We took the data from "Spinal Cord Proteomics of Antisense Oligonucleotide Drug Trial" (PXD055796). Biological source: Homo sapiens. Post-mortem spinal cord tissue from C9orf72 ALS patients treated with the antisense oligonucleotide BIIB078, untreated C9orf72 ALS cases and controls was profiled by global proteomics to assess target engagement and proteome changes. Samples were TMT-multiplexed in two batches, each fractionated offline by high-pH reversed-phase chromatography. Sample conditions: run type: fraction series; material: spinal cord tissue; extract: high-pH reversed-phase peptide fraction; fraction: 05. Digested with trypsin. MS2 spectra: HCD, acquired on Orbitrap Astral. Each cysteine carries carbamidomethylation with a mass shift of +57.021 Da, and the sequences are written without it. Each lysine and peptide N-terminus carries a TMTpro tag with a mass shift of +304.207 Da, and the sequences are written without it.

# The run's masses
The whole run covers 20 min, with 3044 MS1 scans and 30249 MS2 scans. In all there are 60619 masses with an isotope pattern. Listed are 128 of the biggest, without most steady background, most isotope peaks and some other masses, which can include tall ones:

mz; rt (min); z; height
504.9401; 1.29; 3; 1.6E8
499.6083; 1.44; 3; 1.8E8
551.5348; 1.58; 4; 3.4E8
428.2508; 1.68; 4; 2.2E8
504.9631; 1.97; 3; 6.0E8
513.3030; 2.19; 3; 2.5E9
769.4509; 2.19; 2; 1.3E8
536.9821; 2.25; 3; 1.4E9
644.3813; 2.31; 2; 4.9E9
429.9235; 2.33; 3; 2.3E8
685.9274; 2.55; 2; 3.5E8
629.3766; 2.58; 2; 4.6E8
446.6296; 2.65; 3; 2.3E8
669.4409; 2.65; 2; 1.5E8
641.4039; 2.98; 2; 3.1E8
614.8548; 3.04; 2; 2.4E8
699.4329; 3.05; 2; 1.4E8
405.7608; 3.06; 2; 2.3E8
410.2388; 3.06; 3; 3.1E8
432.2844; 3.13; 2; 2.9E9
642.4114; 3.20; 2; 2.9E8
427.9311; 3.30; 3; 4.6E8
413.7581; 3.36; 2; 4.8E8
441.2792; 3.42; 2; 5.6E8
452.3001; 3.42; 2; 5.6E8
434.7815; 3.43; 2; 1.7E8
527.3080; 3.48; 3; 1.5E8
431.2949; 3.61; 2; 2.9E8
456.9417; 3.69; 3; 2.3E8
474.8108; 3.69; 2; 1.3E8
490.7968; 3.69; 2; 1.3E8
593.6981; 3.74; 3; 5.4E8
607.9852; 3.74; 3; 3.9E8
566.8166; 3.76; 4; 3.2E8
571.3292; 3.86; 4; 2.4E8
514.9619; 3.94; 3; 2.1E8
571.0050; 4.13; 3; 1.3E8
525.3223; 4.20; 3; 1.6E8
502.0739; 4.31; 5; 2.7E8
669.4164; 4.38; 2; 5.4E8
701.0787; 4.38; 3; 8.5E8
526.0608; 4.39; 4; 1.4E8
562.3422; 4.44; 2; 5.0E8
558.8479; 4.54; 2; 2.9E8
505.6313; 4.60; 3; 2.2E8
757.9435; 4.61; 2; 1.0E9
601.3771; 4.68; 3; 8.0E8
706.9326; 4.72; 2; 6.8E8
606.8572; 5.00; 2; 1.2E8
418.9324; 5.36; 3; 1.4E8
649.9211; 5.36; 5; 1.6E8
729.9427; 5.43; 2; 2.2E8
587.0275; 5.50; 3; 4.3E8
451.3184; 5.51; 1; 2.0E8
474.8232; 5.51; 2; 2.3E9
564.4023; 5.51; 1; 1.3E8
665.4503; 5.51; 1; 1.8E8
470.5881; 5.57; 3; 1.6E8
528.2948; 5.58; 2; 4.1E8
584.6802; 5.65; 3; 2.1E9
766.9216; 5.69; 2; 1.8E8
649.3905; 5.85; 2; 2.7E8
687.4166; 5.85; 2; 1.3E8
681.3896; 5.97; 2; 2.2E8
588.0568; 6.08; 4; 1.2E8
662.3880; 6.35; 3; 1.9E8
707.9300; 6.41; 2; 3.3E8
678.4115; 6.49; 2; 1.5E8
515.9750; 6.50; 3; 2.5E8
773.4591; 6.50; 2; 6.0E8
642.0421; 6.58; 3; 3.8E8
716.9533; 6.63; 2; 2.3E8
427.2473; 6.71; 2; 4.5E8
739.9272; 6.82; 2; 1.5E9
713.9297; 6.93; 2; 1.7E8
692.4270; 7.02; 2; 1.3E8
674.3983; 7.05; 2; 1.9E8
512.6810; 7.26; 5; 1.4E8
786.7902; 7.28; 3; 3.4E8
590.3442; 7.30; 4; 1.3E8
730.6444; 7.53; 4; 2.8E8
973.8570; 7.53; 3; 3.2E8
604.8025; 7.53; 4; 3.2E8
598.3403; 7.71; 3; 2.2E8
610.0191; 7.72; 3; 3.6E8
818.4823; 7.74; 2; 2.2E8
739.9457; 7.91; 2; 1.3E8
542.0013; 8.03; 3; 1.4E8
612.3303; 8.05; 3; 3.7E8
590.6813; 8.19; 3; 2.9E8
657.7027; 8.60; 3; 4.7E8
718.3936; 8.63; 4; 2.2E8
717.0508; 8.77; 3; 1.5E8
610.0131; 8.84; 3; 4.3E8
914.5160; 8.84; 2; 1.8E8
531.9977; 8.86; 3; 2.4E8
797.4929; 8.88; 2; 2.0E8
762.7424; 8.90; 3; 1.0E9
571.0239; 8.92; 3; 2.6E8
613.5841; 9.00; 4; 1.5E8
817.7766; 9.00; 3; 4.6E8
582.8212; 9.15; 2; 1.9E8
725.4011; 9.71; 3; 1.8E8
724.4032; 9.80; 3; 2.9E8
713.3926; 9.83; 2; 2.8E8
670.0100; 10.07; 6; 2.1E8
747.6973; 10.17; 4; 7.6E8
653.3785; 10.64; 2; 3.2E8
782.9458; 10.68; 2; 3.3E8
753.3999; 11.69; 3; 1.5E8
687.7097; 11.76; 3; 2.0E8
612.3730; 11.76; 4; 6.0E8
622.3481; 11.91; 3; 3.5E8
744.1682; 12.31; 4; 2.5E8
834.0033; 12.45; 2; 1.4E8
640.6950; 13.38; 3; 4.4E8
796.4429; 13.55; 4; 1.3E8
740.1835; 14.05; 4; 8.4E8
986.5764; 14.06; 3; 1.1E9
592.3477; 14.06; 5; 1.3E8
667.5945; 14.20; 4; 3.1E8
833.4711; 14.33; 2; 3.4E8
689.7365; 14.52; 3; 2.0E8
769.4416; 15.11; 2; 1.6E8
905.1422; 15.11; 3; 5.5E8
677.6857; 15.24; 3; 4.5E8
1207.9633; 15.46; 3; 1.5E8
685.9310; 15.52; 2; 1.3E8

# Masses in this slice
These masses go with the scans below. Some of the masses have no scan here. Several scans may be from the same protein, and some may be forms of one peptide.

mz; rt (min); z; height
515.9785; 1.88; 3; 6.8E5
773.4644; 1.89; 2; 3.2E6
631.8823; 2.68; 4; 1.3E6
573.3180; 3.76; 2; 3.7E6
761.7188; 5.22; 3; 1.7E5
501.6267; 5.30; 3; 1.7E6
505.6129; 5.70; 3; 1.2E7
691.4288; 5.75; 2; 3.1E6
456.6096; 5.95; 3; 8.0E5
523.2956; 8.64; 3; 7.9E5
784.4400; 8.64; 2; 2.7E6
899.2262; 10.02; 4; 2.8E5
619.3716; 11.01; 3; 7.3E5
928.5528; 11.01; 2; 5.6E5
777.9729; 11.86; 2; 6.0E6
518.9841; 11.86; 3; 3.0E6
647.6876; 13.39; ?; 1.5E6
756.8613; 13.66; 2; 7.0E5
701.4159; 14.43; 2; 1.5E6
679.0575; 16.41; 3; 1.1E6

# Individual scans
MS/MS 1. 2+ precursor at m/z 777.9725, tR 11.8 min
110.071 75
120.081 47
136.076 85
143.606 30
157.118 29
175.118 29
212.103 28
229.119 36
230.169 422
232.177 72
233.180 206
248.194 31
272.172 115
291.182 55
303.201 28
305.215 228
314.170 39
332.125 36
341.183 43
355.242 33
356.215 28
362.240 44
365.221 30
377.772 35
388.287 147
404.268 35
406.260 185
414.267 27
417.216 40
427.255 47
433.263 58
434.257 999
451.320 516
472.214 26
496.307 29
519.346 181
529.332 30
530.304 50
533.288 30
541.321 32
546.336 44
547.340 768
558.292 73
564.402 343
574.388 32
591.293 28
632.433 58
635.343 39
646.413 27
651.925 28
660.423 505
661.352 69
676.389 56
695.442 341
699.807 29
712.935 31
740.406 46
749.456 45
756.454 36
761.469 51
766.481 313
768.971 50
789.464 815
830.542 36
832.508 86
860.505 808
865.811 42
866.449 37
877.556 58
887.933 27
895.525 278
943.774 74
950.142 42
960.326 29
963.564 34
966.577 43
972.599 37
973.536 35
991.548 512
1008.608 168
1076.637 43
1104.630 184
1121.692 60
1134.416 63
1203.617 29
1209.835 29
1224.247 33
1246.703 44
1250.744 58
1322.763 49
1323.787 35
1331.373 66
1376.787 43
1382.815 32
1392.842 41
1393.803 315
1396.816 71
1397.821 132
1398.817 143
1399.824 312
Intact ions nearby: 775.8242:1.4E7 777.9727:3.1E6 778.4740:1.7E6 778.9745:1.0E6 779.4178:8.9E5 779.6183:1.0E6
Ions assigned: 451.32 (y1+ +K), 564.40 (y2+ +L), 695.44 (y3+ +M), 766.48 (y4+ +A), 895.53 (y5+ +E), 1008.61 (y6+ +I), 1121.69 (y7+ +I), 434.26 (b1+ +E), 547.34 (b2+ +I), 660.42 (b3+ +I), 789.46 (b4+ +E), 860.51 (b5+ +A), 991.55 (b6+ +M), 1104.63 (b7+ +L), 749.46 (y4-NH3+), 529.33 (b2-H2O+), 973.54 (b6-H2O+), 406.26 (a1+), 519.35 (a2+), 632.43 (a3+), 761.47 (a4+), 832.51 (a5+), 1076.64 (a7+), 768.97 (parent-H2O++), 314.17 (int(IEA)), 332.13 (int(EAM)), 356.22 (int(IIE)), 427.26 (int(IIEA)), 305.22 (whole tag)
Best hit: EIIEAMLK (0.99)

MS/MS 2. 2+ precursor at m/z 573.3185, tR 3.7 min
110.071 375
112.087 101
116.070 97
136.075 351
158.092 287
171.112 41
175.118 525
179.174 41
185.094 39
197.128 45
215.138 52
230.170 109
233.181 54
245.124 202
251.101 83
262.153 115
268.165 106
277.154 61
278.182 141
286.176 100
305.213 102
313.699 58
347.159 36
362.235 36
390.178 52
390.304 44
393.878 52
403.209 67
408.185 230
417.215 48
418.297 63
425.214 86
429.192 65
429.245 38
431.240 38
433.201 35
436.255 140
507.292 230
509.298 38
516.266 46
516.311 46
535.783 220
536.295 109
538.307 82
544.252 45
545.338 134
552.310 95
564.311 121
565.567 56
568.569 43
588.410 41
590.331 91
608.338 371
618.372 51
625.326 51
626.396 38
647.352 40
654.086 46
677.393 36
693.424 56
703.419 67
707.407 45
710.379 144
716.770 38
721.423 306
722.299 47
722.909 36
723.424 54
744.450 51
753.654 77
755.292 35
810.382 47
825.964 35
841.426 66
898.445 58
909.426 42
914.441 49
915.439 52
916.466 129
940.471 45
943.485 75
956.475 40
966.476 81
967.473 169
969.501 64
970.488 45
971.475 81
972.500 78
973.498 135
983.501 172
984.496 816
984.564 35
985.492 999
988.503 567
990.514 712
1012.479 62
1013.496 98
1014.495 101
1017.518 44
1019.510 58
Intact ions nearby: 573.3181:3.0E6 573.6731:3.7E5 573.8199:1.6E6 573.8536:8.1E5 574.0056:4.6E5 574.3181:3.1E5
Ions assigned: 175.12 (y1+ +R), 262.15 (y2+ +S), 425.21 (y3+ +Y), 710.38 (y6+ +ATL), 436.26 (b1+ +M), 507.29 (b2+ +A), 608.34 (b3+ +T), 721.42 (b4+ +L), 158.09 (y1-NH3+), 245.12 (y2-NH3+), 408.19 (y3-NH3+), 590.33 (b3-H2O+), 703.42 (b4-H2O+), 693.42 (a4+), 564.31 (parent-H2O++), 268.17 (int(ATL-H2O)), 286.18 (int(ATL)), 112.09 (R-NH3 immonium), 136.08 (Y immonium), 305.21 (whole tag)
Best hit: MATLYSR (0.99)

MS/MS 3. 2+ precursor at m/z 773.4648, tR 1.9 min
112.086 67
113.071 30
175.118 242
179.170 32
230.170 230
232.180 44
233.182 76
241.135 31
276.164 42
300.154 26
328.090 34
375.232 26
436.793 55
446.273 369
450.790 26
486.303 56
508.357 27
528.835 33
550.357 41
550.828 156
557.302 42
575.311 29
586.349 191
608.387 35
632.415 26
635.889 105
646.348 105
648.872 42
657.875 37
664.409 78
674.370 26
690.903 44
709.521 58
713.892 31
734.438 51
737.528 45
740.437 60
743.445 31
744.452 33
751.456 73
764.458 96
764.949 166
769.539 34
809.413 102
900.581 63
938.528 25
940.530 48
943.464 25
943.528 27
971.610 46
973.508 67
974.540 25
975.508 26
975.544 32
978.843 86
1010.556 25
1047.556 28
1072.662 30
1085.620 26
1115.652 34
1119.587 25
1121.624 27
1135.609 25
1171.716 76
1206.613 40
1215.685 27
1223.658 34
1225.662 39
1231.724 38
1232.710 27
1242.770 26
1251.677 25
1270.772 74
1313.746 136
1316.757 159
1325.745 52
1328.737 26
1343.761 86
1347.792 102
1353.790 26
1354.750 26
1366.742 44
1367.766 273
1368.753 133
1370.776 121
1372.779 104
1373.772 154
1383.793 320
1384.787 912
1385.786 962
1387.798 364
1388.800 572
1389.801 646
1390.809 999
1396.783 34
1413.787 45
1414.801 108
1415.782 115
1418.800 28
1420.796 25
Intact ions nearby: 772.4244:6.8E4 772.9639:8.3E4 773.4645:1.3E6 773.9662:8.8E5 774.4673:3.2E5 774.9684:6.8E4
Ions assigned: 175.12 (y1+ +R), 276.16 (y2+ +T), 375.23 (y3+ +V), 446.27 (y4+ +A), 575.31 (y5+ +E), 646.35 (y6+ +A), 809.41 (y7+ +Y), 737.53 (b1+ +K), 900.58 (b2+ +Y), 971.61 (b3+ +A), 550.83 (b4++ +E), 1171.72 (b5+ +A), 586.35 (b5++), 1270.77 (b6+ +V), 635.89 (b6++), 557.30 (y5-H2O+), 1353.79 (b7-H2O+), 709.52 (a1+), 1242.77 (a6+), 764.46 (parent-H2O++), 764.95 (parent-NH3++), 112.09 (R-NH3 immonium)
Best hit: KYAEAVTR (0.99)

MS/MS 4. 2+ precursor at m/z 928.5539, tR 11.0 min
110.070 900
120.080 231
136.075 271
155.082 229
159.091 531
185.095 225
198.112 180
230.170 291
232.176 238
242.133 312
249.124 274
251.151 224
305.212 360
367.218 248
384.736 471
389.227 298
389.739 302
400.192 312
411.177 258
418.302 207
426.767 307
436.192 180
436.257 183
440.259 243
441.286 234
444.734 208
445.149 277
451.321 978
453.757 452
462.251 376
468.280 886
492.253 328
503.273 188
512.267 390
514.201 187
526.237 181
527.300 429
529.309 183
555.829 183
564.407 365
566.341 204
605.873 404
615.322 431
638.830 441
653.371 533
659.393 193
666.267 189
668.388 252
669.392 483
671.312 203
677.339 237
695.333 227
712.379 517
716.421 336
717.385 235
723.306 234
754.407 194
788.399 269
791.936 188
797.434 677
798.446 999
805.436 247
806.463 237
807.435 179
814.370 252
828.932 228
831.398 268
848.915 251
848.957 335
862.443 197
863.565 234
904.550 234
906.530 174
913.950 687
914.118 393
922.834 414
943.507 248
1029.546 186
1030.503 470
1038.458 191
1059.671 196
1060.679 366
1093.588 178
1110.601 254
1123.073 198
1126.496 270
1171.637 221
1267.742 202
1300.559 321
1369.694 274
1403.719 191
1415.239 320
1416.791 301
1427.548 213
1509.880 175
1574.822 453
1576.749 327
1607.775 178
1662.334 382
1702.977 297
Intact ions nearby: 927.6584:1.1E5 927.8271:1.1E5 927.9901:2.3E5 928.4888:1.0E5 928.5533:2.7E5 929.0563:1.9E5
Ions assigned: 451.32 (y1+ +K), 564.41 (y2+ +L), 863.57 (y5+ +AVE), 1059.67 (y7+ +PV), 468.28 (b1+ +Y), 668.39 (b3+ +SL), 797.43 (b4+ +E), 136.08 (Y immonium)
Best hit: YSLEPVAVELK (0.90)

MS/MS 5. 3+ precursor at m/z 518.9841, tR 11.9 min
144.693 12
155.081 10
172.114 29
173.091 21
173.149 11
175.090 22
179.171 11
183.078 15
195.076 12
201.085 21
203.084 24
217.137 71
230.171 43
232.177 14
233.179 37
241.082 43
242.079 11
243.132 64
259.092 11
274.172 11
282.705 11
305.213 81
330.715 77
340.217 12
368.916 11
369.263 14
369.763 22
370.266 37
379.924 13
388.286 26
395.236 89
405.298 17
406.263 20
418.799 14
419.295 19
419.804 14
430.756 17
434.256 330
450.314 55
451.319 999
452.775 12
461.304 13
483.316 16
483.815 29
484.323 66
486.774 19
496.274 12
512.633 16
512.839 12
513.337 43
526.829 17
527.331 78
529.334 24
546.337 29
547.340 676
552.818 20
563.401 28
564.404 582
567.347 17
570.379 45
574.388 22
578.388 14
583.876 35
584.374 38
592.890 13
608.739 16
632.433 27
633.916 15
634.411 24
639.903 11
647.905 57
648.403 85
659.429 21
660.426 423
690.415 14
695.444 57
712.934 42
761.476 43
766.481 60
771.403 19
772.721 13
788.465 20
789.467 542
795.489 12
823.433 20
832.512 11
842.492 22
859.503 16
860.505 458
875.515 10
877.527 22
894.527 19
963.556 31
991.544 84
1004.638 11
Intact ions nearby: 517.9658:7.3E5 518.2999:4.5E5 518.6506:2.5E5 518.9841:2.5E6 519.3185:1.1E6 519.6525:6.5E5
Same neutral mass as scan 1, in a different charge state and at about the same time. Recurring here: that scan's b3+, b4+, b5+, b6+, y1+, y2+, y3+ and y4+.
Ions assigned: 451.32 (y1+ +K), 564.40 (y2+ +L), 282.71 (y2++), 695.44 (y3+ +M), 766.48 (y4+ +A), 434.26 (b1+ +E), 547.34 (b2+ +I), 660.43 (b3+ +I), 789.47 (b4+ +E), 860.51 (b5+ +A), 991.54 (b6+ +M), 529.33 (b2-H2O+), 842.49 (b5-H2O+), 406.26 (a1+), 632.43 (a3+), 761.48 (a4+), 832.51 (a5+), 963.56 (a6+), 173.09 (int(EA-CO)), 175.09 (int(AM-CO)), 183.08 (int(EA-H2O)), 201.09 (int(EA)), 203.08 (int(AM)), 243.13 (int(IE)), 305.21 (whole tag)
Best hit: EIIEAMLK (0.99)

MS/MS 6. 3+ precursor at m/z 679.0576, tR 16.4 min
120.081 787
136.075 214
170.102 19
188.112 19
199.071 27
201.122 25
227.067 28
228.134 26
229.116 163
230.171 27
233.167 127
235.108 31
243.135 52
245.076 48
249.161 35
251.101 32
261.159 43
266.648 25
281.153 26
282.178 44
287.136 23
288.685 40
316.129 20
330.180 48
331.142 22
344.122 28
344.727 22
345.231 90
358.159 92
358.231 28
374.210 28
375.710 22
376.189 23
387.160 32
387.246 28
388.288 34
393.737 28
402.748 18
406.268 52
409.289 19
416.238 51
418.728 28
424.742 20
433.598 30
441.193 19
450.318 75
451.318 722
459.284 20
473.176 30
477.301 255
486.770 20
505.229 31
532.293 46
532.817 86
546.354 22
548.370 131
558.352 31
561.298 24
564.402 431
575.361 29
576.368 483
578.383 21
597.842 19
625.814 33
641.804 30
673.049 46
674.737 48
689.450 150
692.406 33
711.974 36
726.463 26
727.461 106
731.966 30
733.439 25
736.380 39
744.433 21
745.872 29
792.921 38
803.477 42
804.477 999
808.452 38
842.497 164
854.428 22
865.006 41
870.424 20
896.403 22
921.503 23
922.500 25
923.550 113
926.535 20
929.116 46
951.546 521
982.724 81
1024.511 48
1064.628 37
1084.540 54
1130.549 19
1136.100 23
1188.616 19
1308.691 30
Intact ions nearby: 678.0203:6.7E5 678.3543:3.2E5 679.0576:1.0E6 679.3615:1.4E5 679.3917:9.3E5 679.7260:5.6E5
Ions assigned: 451.32 (y1+ +K), 564.40 (y2+ +L), 727.46 (y3+ +Y), 842.50 (y4+ +D), 477.30 (b2+ +TA), 576.37 (b3+ +V), 689.45 (b4+ +L), 804.48 (b5+ +D), 951.55 (b6+ +F), 1064.63 (b7+ +I), 1308.69 (b9+ +ED), 459.28 (b2-H2O+), 558.35 (b3-H2O+), 548.37 (a3+), 923.55 (a6+), 673.05 (parent-H2O+++), 201.12 (int(LD-CO)), 227.07 (int(ED-H2O)), 229.12 (int(LD)), 243.14 (int(IE)), 245.08 (int(ED)), 261.16 (int(FI)), 358.16 (int(IED)), 376.19 (int(LDF)), 505.23 (int(DFIE)), 120.08 (F immonium), 136.08 (Y immonium)
Best hit: TAVLDFIEDYLK (0.99)

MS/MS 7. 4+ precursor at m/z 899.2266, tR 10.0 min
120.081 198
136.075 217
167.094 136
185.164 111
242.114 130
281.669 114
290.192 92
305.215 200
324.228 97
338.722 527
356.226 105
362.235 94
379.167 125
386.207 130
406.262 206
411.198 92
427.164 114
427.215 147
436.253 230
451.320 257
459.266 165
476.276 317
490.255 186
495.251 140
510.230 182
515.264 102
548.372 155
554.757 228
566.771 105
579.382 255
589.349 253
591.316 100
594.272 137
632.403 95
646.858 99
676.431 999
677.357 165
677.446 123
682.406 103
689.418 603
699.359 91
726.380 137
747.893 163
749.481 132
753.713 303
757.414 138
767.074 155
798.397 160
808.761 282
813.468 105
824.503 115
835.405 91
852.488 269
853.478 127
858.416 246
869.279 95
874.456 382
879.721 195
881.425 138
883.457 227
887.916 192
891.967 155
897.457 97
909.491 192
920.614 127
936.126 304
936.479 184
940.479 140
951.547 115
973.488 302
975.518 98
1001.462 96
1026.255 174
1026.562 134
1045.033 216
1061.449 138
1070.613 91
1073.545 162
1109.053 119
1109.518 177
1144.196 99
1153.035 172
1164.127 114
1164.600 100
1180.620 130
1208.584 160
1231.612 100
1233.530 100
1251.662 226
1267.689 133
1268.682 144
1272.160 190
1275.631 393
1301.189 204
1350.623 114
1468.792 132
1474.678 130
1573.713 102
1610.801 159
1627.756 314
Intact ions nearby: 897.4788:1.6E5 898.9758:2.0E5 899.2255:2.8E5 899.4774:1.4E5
Ions assigned: 451.32 (y1+ +K), 579.38 (y2+ +Q), 290.19 (y2++), 676.43 (y3+ +P), 338.72 (y3++), 689.42 (b4+), 852.49 (b5+ +Y), 951.55 (b6+ +V), 1180.62 (b8+ +ND), 1251.66 (b9+ +A), 1610.80 (b13-NH3+), 1208.58 (b20-H2O++), 120.08 (F immonium), 136.08 (Y immonium), 305.22 (whole tag)
Best hit: LGDVYVNDAFGTAHRAHSSMVGVN(deam)LPQK picked at isotope +1 (0.45); else LGDVYVNDAFGTAHRAHSSMVGVNLPQK picked at isotope +2 (0.25); else LGDVYVN(deam)DAFGTAHRAHSSMVGVNLPQK picked at isotope +1 (0.15)

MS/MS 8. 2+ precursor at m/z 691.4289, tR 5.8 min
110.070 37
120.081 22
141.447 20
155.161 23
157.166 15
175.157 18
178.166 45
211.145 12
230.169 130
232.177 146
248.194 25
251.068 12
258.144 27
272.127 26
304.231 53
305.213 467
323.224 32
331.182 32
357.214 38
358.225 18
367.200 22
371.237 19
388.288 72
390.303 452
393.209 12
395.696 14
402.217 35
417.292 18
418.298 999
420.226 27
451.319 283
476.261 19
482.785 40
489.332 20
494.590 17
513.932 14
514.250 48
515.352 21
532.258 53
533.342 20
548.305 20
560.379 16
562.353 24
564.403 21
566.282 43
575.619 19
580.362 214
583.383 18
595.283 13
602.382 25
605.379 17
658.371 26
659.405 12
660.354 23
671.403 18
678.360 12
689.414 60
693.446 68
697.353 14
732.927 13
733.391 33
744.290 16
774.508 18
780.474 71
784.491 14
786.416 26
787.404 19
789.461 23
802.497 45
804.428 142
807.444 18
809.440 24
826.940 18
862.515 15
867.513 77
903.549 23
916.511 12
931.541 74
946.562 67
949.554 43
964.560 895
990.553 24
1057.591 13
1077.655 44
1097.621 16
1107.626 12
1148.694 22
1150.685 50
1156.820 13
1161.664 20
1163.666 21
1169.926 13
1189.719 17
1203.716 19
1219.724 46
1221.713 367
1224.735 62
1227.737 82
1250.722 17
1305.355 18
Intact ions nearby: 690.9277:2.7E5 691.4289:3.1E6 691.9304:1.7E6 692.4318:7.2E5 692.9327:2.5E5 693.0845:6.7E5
Ions assigned: 451.32 (y1+ +K), 580.36 (y2+ +E), 693.45 (y3+ +I), 780.47 (y4+ +S), 867.51 (y5+ +S), 964.56 (y6+ +P), 482.79 (y6++), 418.30 (b1+ +L), 515.35 (b2+ +P), 602.38 (b3+ +S), 689.41 (b4+ +S), 802.50 (b5+ +I), 931.54 (b6+ +E), 562.35 (y2-H2O+), 671.40 (b4-H2O+), 784.49 (b5-H2O+), 390.30 (a1+), 774.51 (a5+), 903.55 (a6+), 514.25 (int(PSSIE)), 305.21 (whole tag)
Best hit: LPSSIEK (0.99)

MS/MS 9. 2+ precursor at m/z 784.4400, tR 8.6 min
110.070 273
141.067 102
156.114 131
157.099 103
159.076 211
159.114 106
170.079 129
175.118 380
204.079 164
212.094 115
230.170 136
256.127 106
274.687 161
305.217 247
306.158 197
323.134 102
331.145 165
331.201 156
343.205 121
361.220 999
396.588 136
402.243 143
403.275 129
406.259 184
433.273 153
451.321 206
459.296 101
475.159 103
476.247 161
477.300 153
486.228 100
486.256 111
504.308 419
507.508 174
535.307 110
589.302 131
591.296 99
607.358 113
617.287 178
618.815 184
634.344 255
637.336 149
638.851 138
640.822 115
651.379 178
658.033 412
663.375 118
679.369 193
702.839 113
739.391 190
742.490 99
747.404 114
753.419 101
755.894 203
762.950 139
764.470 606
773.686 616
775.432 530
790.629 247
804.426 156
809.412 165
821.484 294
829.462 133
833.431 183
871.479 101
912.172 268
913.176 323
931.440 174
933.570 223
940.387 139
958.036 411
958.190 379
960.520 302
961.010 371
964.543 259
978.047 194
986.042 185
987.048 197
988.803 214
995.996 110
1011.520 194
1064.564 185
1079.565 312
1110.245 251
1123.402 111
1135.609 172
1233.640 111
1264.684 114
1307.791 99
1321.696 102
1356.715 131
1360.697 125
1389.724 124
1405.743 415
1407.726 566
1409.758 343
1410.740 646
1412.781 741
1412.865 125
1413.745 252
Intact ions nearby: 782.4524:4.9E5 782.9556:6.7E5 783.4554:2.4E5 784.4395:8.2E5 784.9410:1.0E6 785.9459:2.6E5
Ions assigned: 175.12 (y1+ +R), 361.22 (y3+ +SV), 476.25 (y4+ +D), 747.40 (y7+ +LGT), 804.43 (y8+ +G), 1064.56 (y10+ +FL), 1135.61 (y11+ +A), 433.27 (b2+ +GA), 504.31 (b3+ +A), 651.38 (b4+ +F), 764.47 (b5+ +L), 821.48 (b6+ +G), 343.21 (y3-H2O+), 617.29 (y6-NH3+), 775.43 (parent-H2O++), 305.22 (whole tag)
Best hit: GAAFLGLGTDSVR (0.99)

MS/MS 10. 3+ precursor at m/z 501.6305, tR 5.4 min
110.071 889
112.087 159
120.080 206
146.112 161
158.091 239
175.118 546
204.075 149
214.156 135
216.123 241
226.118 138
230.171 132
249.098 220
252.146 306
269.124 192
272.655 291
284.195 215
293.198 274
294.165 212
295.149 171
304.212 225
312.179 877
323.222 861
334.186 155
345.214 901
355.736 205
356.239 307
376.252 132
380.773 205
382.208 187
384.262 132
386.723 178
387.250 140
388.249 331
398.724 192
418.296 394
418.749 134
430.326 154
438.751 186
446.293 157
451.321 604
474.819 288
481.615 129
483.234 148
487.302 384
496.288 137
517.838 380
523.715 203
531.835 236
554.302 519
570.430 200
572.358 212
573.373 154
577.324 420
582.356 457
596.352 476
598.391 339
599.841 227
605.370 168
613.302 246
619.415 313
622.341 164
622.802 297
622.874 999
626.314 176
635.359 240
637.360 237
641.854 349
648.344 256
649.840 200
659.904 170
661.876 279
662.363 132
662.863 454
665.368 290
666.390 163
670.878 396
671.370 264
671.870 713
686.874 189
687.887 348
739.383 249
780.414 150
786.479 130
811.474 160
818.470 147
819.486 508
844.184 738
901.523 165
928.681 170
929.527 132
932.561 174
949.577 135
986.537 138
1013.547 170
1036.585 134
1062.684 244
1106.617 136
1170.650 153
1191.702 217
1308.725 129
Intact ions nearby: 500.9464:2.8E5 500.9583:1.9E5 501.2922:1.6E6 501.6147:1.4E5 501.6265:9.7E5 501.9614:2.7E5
Ions assigned: 175.12 (y1+ +R), 312.18 (y2+ +H), 554.30 (y4+ +LE), 418.30 (b1+ +L), 345.21 (b3++ +RD), 418.75 (b4++ +F), 949.58 (b5+ +L), 531.84 (b6++ +L), 1191.70 (b7+ +E), 596.35 (b7++), 158.09 (y1-NH3+), 294.17 (y2-H2O+), 295.15 (y2-NH3+), 398.72 (y6-H2O++), 110.07 (H immonium), 112.09 (R-NH3 immonium), 120.08 (F immonium)
Best hit: LRDFLLEHR (0.99)

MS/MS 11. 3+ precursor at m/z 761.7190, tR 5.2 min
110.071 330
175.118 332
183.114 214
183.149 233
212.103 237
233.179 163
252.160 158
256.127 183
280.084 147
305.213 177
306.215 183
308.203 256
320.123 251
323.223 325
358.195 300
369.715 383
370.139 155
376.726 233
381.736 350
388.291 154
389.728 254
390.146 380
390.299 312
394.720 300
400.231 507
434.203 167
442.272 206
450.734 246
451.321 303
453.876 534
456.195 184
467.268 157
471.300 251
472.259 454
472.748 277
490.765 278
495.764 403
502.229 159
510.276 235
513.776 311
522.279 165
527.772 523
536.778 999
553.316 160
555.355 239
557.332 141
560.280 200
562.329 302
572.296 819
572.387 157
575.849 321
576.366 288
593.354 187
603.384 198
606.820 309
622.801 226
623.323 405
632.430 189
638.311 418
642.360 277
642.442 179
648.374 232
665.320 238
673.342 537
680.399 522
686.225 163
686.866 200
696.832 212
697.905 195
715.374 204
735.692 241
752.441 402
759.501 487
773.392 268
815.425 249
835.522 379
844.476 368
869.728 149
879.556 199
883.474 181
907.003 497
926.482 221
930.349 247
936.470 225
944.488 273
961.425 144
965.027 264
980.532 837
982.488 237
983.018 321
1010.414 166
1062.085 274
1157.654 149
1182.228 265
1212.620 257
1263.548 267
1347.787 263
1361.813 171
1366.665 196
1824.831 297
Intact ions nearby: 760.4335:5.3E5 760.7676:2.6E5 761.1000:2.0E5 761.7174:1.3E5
Ions assigned: 175.12 (y1+ +R), 400.23 (y3+ +PQ), 673.34 (y5+ +SW), 883.47 (y7+ +PL), 980.53 (y8+ +P), 490.77 (y8++), 555.36 (b2+ +LH), 715.37 (b3+ +C), 358.20 (b3++), 944.49 (b5+ +QT), 472.75 (b5++), 536.78 (b6++ +Q), 572.30 (b7++ +A), 926.48 (b5-H2O+), 527.77 (b6-H2O++), 390.30 (a1+), 110.07 (H immonium), 305.21 (whole tag)
Best hit: LHCQTQACPPLSWPQR (0.99)

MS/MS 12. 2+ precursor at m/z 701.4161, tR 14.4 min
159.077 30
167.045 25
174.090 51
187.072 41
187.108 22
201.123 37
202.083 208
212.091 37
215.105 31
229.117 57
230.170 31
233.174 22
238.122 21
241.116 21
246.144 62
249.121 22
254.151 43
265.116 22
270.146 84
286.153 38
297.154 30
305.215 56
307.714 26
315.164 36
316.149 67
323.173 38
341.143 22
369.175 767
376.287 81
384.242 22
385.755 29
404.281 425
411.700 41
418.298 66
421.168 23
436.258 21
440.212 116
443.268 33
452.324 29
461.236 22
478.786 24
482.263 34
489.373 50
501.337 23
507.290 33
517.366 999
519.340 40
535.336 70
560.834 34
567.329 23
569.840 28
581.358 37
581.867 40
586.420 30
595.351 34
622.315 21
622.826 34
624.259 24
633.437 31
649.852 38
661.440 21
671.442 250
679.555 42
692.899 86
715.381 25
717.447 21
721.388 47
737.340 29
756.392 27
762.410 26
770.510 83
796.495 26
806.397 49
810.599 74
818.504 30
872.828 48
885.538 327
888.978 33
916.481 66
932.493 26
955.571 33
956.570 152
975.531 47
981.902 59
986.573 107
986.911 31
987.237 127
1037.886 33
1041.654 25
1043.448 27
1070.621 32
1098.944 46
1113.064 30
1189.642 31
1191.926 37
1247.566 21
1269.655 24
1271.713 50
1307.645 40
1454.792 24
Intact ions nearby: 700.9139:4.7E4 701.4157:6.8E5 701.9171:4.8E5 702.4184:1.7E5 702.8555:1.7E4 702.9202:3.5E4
Ions assigned: 246.14 (y2+ +NI), 404.28 (b1+ +V), 517.37 (b2+ +L), 671.44 (b4+ +PG), 770.51 (b5+ +V), 885.54 (b6+ +D), 956.57 (b7+ +A), 229.12 (y2-NH3+), 315.16 (y3-H2O+), 316.15 (y3-NH3+), 376.29 (a1+), 489.37 (a2+), 586.42 (a3+), 692.90 (parent-NH3++), 254.15 (int(PGV)), 369.18 (int(PGVD)), 440.21 (int(PGVDA)), 305.22 (whole tag)
Best hit: VLPGVDALSNI (0.99)

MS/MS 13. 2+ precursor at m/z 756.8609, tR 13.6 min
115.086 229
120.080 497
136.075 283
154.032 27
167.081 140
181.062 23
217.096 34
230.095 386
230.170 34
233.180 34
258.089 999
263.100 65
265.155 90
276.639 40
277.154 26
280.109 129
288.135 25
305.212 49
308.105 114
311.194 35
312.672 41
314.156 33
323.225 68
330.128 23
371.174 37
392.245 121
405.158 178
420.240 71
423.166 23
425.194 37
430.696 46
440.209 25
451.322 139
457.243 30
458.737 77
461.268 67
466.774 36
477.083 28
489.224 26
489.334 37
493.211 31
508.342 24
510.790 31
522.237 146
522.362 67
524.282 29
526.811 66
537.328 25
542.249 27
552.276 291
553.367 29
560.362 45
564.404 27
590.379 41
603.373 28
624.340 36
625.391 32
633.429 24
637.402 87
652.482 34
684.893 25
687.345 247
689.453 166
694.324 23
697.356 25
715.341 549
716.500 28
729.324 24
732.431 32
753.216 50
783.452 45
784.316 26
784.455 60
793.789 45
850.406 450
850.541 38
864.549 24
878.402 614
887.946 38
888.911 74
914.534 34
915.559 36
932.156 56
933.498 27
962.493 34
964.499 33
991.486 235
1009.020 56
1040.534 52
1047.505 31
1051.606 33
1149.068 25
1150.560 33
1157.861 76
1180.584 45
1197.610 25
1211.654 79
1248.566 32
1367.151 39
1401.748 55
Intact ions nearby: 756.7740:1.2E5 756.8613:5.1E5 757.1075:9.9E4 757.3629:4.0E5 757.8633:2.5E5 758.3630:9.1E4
Ions assigned: 265.16 (y2+ +FV), 522.24 (y4+ +PC), 392.25 (b1+ +S), 552.28 (b2+ +C), 715.34 (b3+ +Y), 878.40 (b4+ +Y), 991.49 (b5+ +L), 1248.57 (b7+ +PC), 524.28 (a2+), 687.35 (a3+), 850.41 (a4+), 371.17 (int(LPC)), 405.16 (int(PCF)), 120.08 (F immonium), 136.08 (Y immonium), 305.21 (whole tag)
Best hit: SCYYLPCFV (0.99)

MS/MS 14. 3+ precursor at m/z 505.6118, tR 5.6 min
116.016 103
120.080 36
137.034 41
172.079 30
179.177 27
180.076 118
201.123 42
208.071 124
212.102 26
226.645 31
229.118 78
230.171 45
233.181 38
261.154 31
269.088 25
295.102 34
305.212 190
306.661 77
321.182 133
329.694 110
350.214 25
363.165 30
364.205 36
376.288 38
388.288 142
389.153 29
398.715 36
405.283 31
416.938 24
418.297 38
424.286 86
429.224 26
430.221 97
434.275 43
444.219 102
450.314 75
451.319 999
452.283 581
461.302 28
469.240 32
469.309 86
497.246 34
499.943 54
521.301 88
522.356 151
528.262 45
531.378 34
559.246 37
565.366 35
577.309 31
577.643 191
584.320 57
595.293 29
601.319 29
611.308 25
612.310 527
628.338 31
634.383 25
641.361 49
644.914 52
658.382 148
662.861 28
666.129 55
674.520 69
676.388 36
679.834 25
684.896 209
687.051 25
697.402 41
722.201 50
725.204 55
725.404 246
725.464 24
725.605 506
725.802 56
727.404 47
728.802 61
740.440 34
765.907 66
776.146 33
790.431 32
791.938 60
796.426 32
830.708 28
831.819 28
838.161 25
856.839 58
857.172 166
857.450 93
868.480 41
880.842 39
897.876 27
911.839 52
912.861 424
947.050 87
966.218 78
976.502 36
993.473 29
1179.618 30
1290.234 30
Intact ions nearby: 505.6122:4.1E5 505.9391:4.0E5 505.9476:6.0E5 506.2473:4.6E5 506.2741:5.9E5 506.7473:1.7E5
Ions assigned: 451.32 (y1+ +K), 522.36 (y2+ +A), 790.43 (y5+ +D(-h2o)NG), 452.28 (b1+ +F), 612.31 (b2+ +C), 725.40 (b3+ +L), 993.47 (b6+ +D(-h2o)NG), 676.39 (y4-NH3+), 424.29 (a1+), 584.32 (a2+), 697.40 (a3+), 499.94 (parent-NH3+++), 269.09 (int(D(-h2o)NG)), 120.08 (F immonium), 305.21 (whole tag)
Best hit: FCLD(-h2o)NGAK (0.85); else none of these (0.15)

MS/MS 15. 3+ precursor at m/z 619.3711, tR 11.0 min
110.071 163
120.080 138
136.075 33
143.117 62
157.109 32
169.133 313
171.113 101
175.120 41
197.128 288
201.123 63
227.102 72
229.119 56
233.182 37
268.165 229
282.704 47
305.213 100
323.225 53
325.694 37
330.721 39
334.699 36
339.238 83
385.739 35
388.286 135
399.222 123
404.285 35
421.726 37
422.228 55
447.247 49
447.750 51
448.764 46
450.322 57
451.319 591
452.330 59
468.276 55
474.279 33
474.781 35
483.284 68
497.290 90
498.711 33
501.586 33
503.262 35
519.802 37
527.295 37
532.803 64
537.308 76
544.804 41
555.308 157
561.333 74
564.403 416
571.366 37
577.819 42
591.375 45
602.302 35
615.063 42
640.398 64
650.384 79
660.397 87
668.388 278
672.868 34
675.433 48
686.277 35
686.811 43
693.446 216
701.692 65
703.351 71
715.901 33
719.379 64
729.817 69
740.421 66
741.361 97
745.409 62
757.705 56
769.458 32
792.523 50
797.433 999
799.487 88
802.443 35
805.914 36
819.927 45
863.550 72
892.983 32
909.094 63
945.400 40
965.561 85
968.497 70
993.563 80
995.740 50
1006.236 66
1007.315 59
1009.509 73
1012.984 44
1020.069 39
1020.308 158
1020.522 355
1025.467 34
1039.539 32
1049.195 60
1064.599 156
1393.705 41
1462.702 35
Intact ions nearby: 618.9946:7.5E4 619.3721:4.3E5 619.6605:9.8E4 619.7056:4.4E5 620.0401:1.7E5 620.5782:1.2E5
Same neutral mass as scan 4, in a different charge state and at about the same time. Recurring here: scan 4's b1+, b3+, b4+, y1+, y2+ and y5+.
Ions assigned: 451.32 (y1+ +K), 564.40 (y2+ +L), 282.70 (y2++), 693.45 (y3+ +E), 863.55 (y5+ +AV), 468.28 (b1+ +Y), 555.31 (b2+ +S), 668.39 (b3+ +L), 797.43 (b4+ +E), 993.56 (b6+ +PV), 1064.60 (b7+ +A), 675.43 (y3-H2O+), 650.38 (b3-H2O+), 640.40 (a3+), 965.56 (a6+), 268.17 (int(PVA)), 399.22 (int(VAVE)), 136.08 (Y immonium), 305.21 (whole tag)
Best hit: YSLEPVAVELK (0.99)

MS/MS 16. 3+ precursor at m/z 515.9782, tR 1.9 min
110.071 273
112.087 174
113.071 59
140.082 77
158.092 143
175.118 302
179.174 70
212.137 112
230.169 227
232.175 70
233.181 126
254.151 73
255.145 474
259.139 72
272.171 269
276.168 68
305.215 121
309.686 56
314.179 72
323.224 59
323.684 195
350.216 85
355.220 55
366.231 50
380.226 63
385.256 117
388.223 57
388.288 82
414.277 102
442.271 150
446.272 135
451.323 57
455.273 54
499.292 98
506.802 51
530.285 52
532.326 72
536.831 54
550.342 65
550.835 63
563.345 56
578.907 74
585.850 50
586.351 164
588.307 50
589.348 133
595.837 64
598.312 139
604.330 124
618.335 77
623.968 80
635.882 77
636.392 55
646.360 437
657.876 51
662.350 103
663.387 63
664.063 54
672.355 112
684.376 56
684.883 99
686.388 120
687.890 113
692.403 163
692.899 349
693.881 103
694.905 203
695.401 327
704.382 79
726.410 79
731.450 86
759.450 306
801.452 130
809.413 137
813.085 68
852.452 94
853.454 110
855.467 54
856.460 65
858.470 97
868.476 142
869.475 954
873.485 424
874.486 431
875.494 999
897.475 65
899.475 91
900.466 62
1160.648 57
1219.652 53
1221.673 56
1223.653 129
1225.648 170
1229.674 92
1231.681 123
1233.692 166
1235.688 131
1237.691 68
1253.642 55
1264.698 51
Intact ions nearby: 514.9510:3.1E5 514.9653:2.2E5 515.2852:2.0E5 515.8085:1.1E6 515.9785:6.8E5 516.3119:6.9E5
The same neutral mass as scan 3, in a different charge state and at about the same time. Shared peaks include that scan's b4++, b5++, b6++, y1+, y2+, y4+, y6+ and y7+.
Ions assigned: 175.12 (y1+ +R), 276.17 (y2+ +T), 446.27 (y4+ +AV), 646.36 (y6+ +AE), 323.68 (y6++), 809.41 (y7+ +Y), 550.84 (b4++), 586.35 (b5++ +A), 635.88 (b6++ +V), 158.09 (y1-NH3+), 259.14 (y2-NH3+), 112.09 (R-NH3 immonium), 305.22 (whole tag)
Best hit: KYAEAVTR (0.90)

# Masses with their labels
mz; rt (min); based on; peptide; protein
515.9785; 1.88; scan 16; KYAEAVTR; PGK1
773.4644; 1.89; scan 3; KYAEAVTR; PGK1
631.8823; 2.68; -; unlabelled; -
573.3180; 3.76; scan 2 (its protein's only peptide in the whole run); MATLYSR; PTGDS (rests on one peptide)
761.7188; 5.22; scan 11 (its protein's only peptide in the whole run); LHCQTQACPPLSWPQR; IRAK1 (rests on one peptide)
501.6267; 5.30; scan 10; LRDFLLEHR; STX18
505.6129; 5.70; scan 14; FCLD(-h2o)NGAK; PGK1
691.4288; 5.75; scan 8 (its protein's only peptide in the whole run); LPSSIEK; IGHG4 (rests on one peptide)
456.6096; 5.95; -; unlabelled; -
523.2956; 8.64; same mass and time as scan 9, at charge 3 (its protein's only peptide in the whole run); GAAFLGLGTDSVR; CSAD (rests on one peptide)
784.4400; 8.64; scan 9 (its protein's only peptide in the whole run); GAAFLGLGTDSVR; CSAD (rests on one peptide)
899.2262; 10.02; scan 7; LGDVYVNDAFGTAHRAHSSMVGVN(deam)LPQK picked at isotope +1 (uncertain); PGK1
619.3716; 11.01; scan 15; YSLEPVAVELK; PGK1
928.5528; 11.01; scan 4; YSLEPVAVELK; PGK1
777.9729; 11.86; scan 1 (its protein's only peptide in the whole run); EIIEAMLK; SCARB2 (rests on one peptide)
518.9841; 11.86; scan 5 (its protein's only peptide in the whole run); EIIEAMLK; SCARB2 (rests on one peptide)
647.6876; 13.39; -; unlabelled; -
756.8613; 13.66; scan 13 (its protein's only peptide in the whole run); SCYYLPCFV; TIMP3 (rests on one peptide)
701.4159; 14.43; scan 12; VLPGVDALSNI; PGK1
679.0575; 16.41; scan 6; TAVLDFIEDYLK; STX18

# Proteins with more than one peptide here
- Scans 3, 4, 7, 12, 14, 15 and 16: 5 peptides of Phosphoglycerate kinase 1 (PGK1, P00558). These scans cover residues 49-56, 76-86, 157-184, 323-330 and 407-417 of its 417 residues.
- Scans 6 and 10: 2 peptides of Syntaxin-18 (STX18, Q9P2W9). These scans cover residues 63-71 and 132-143 of its 335 residues.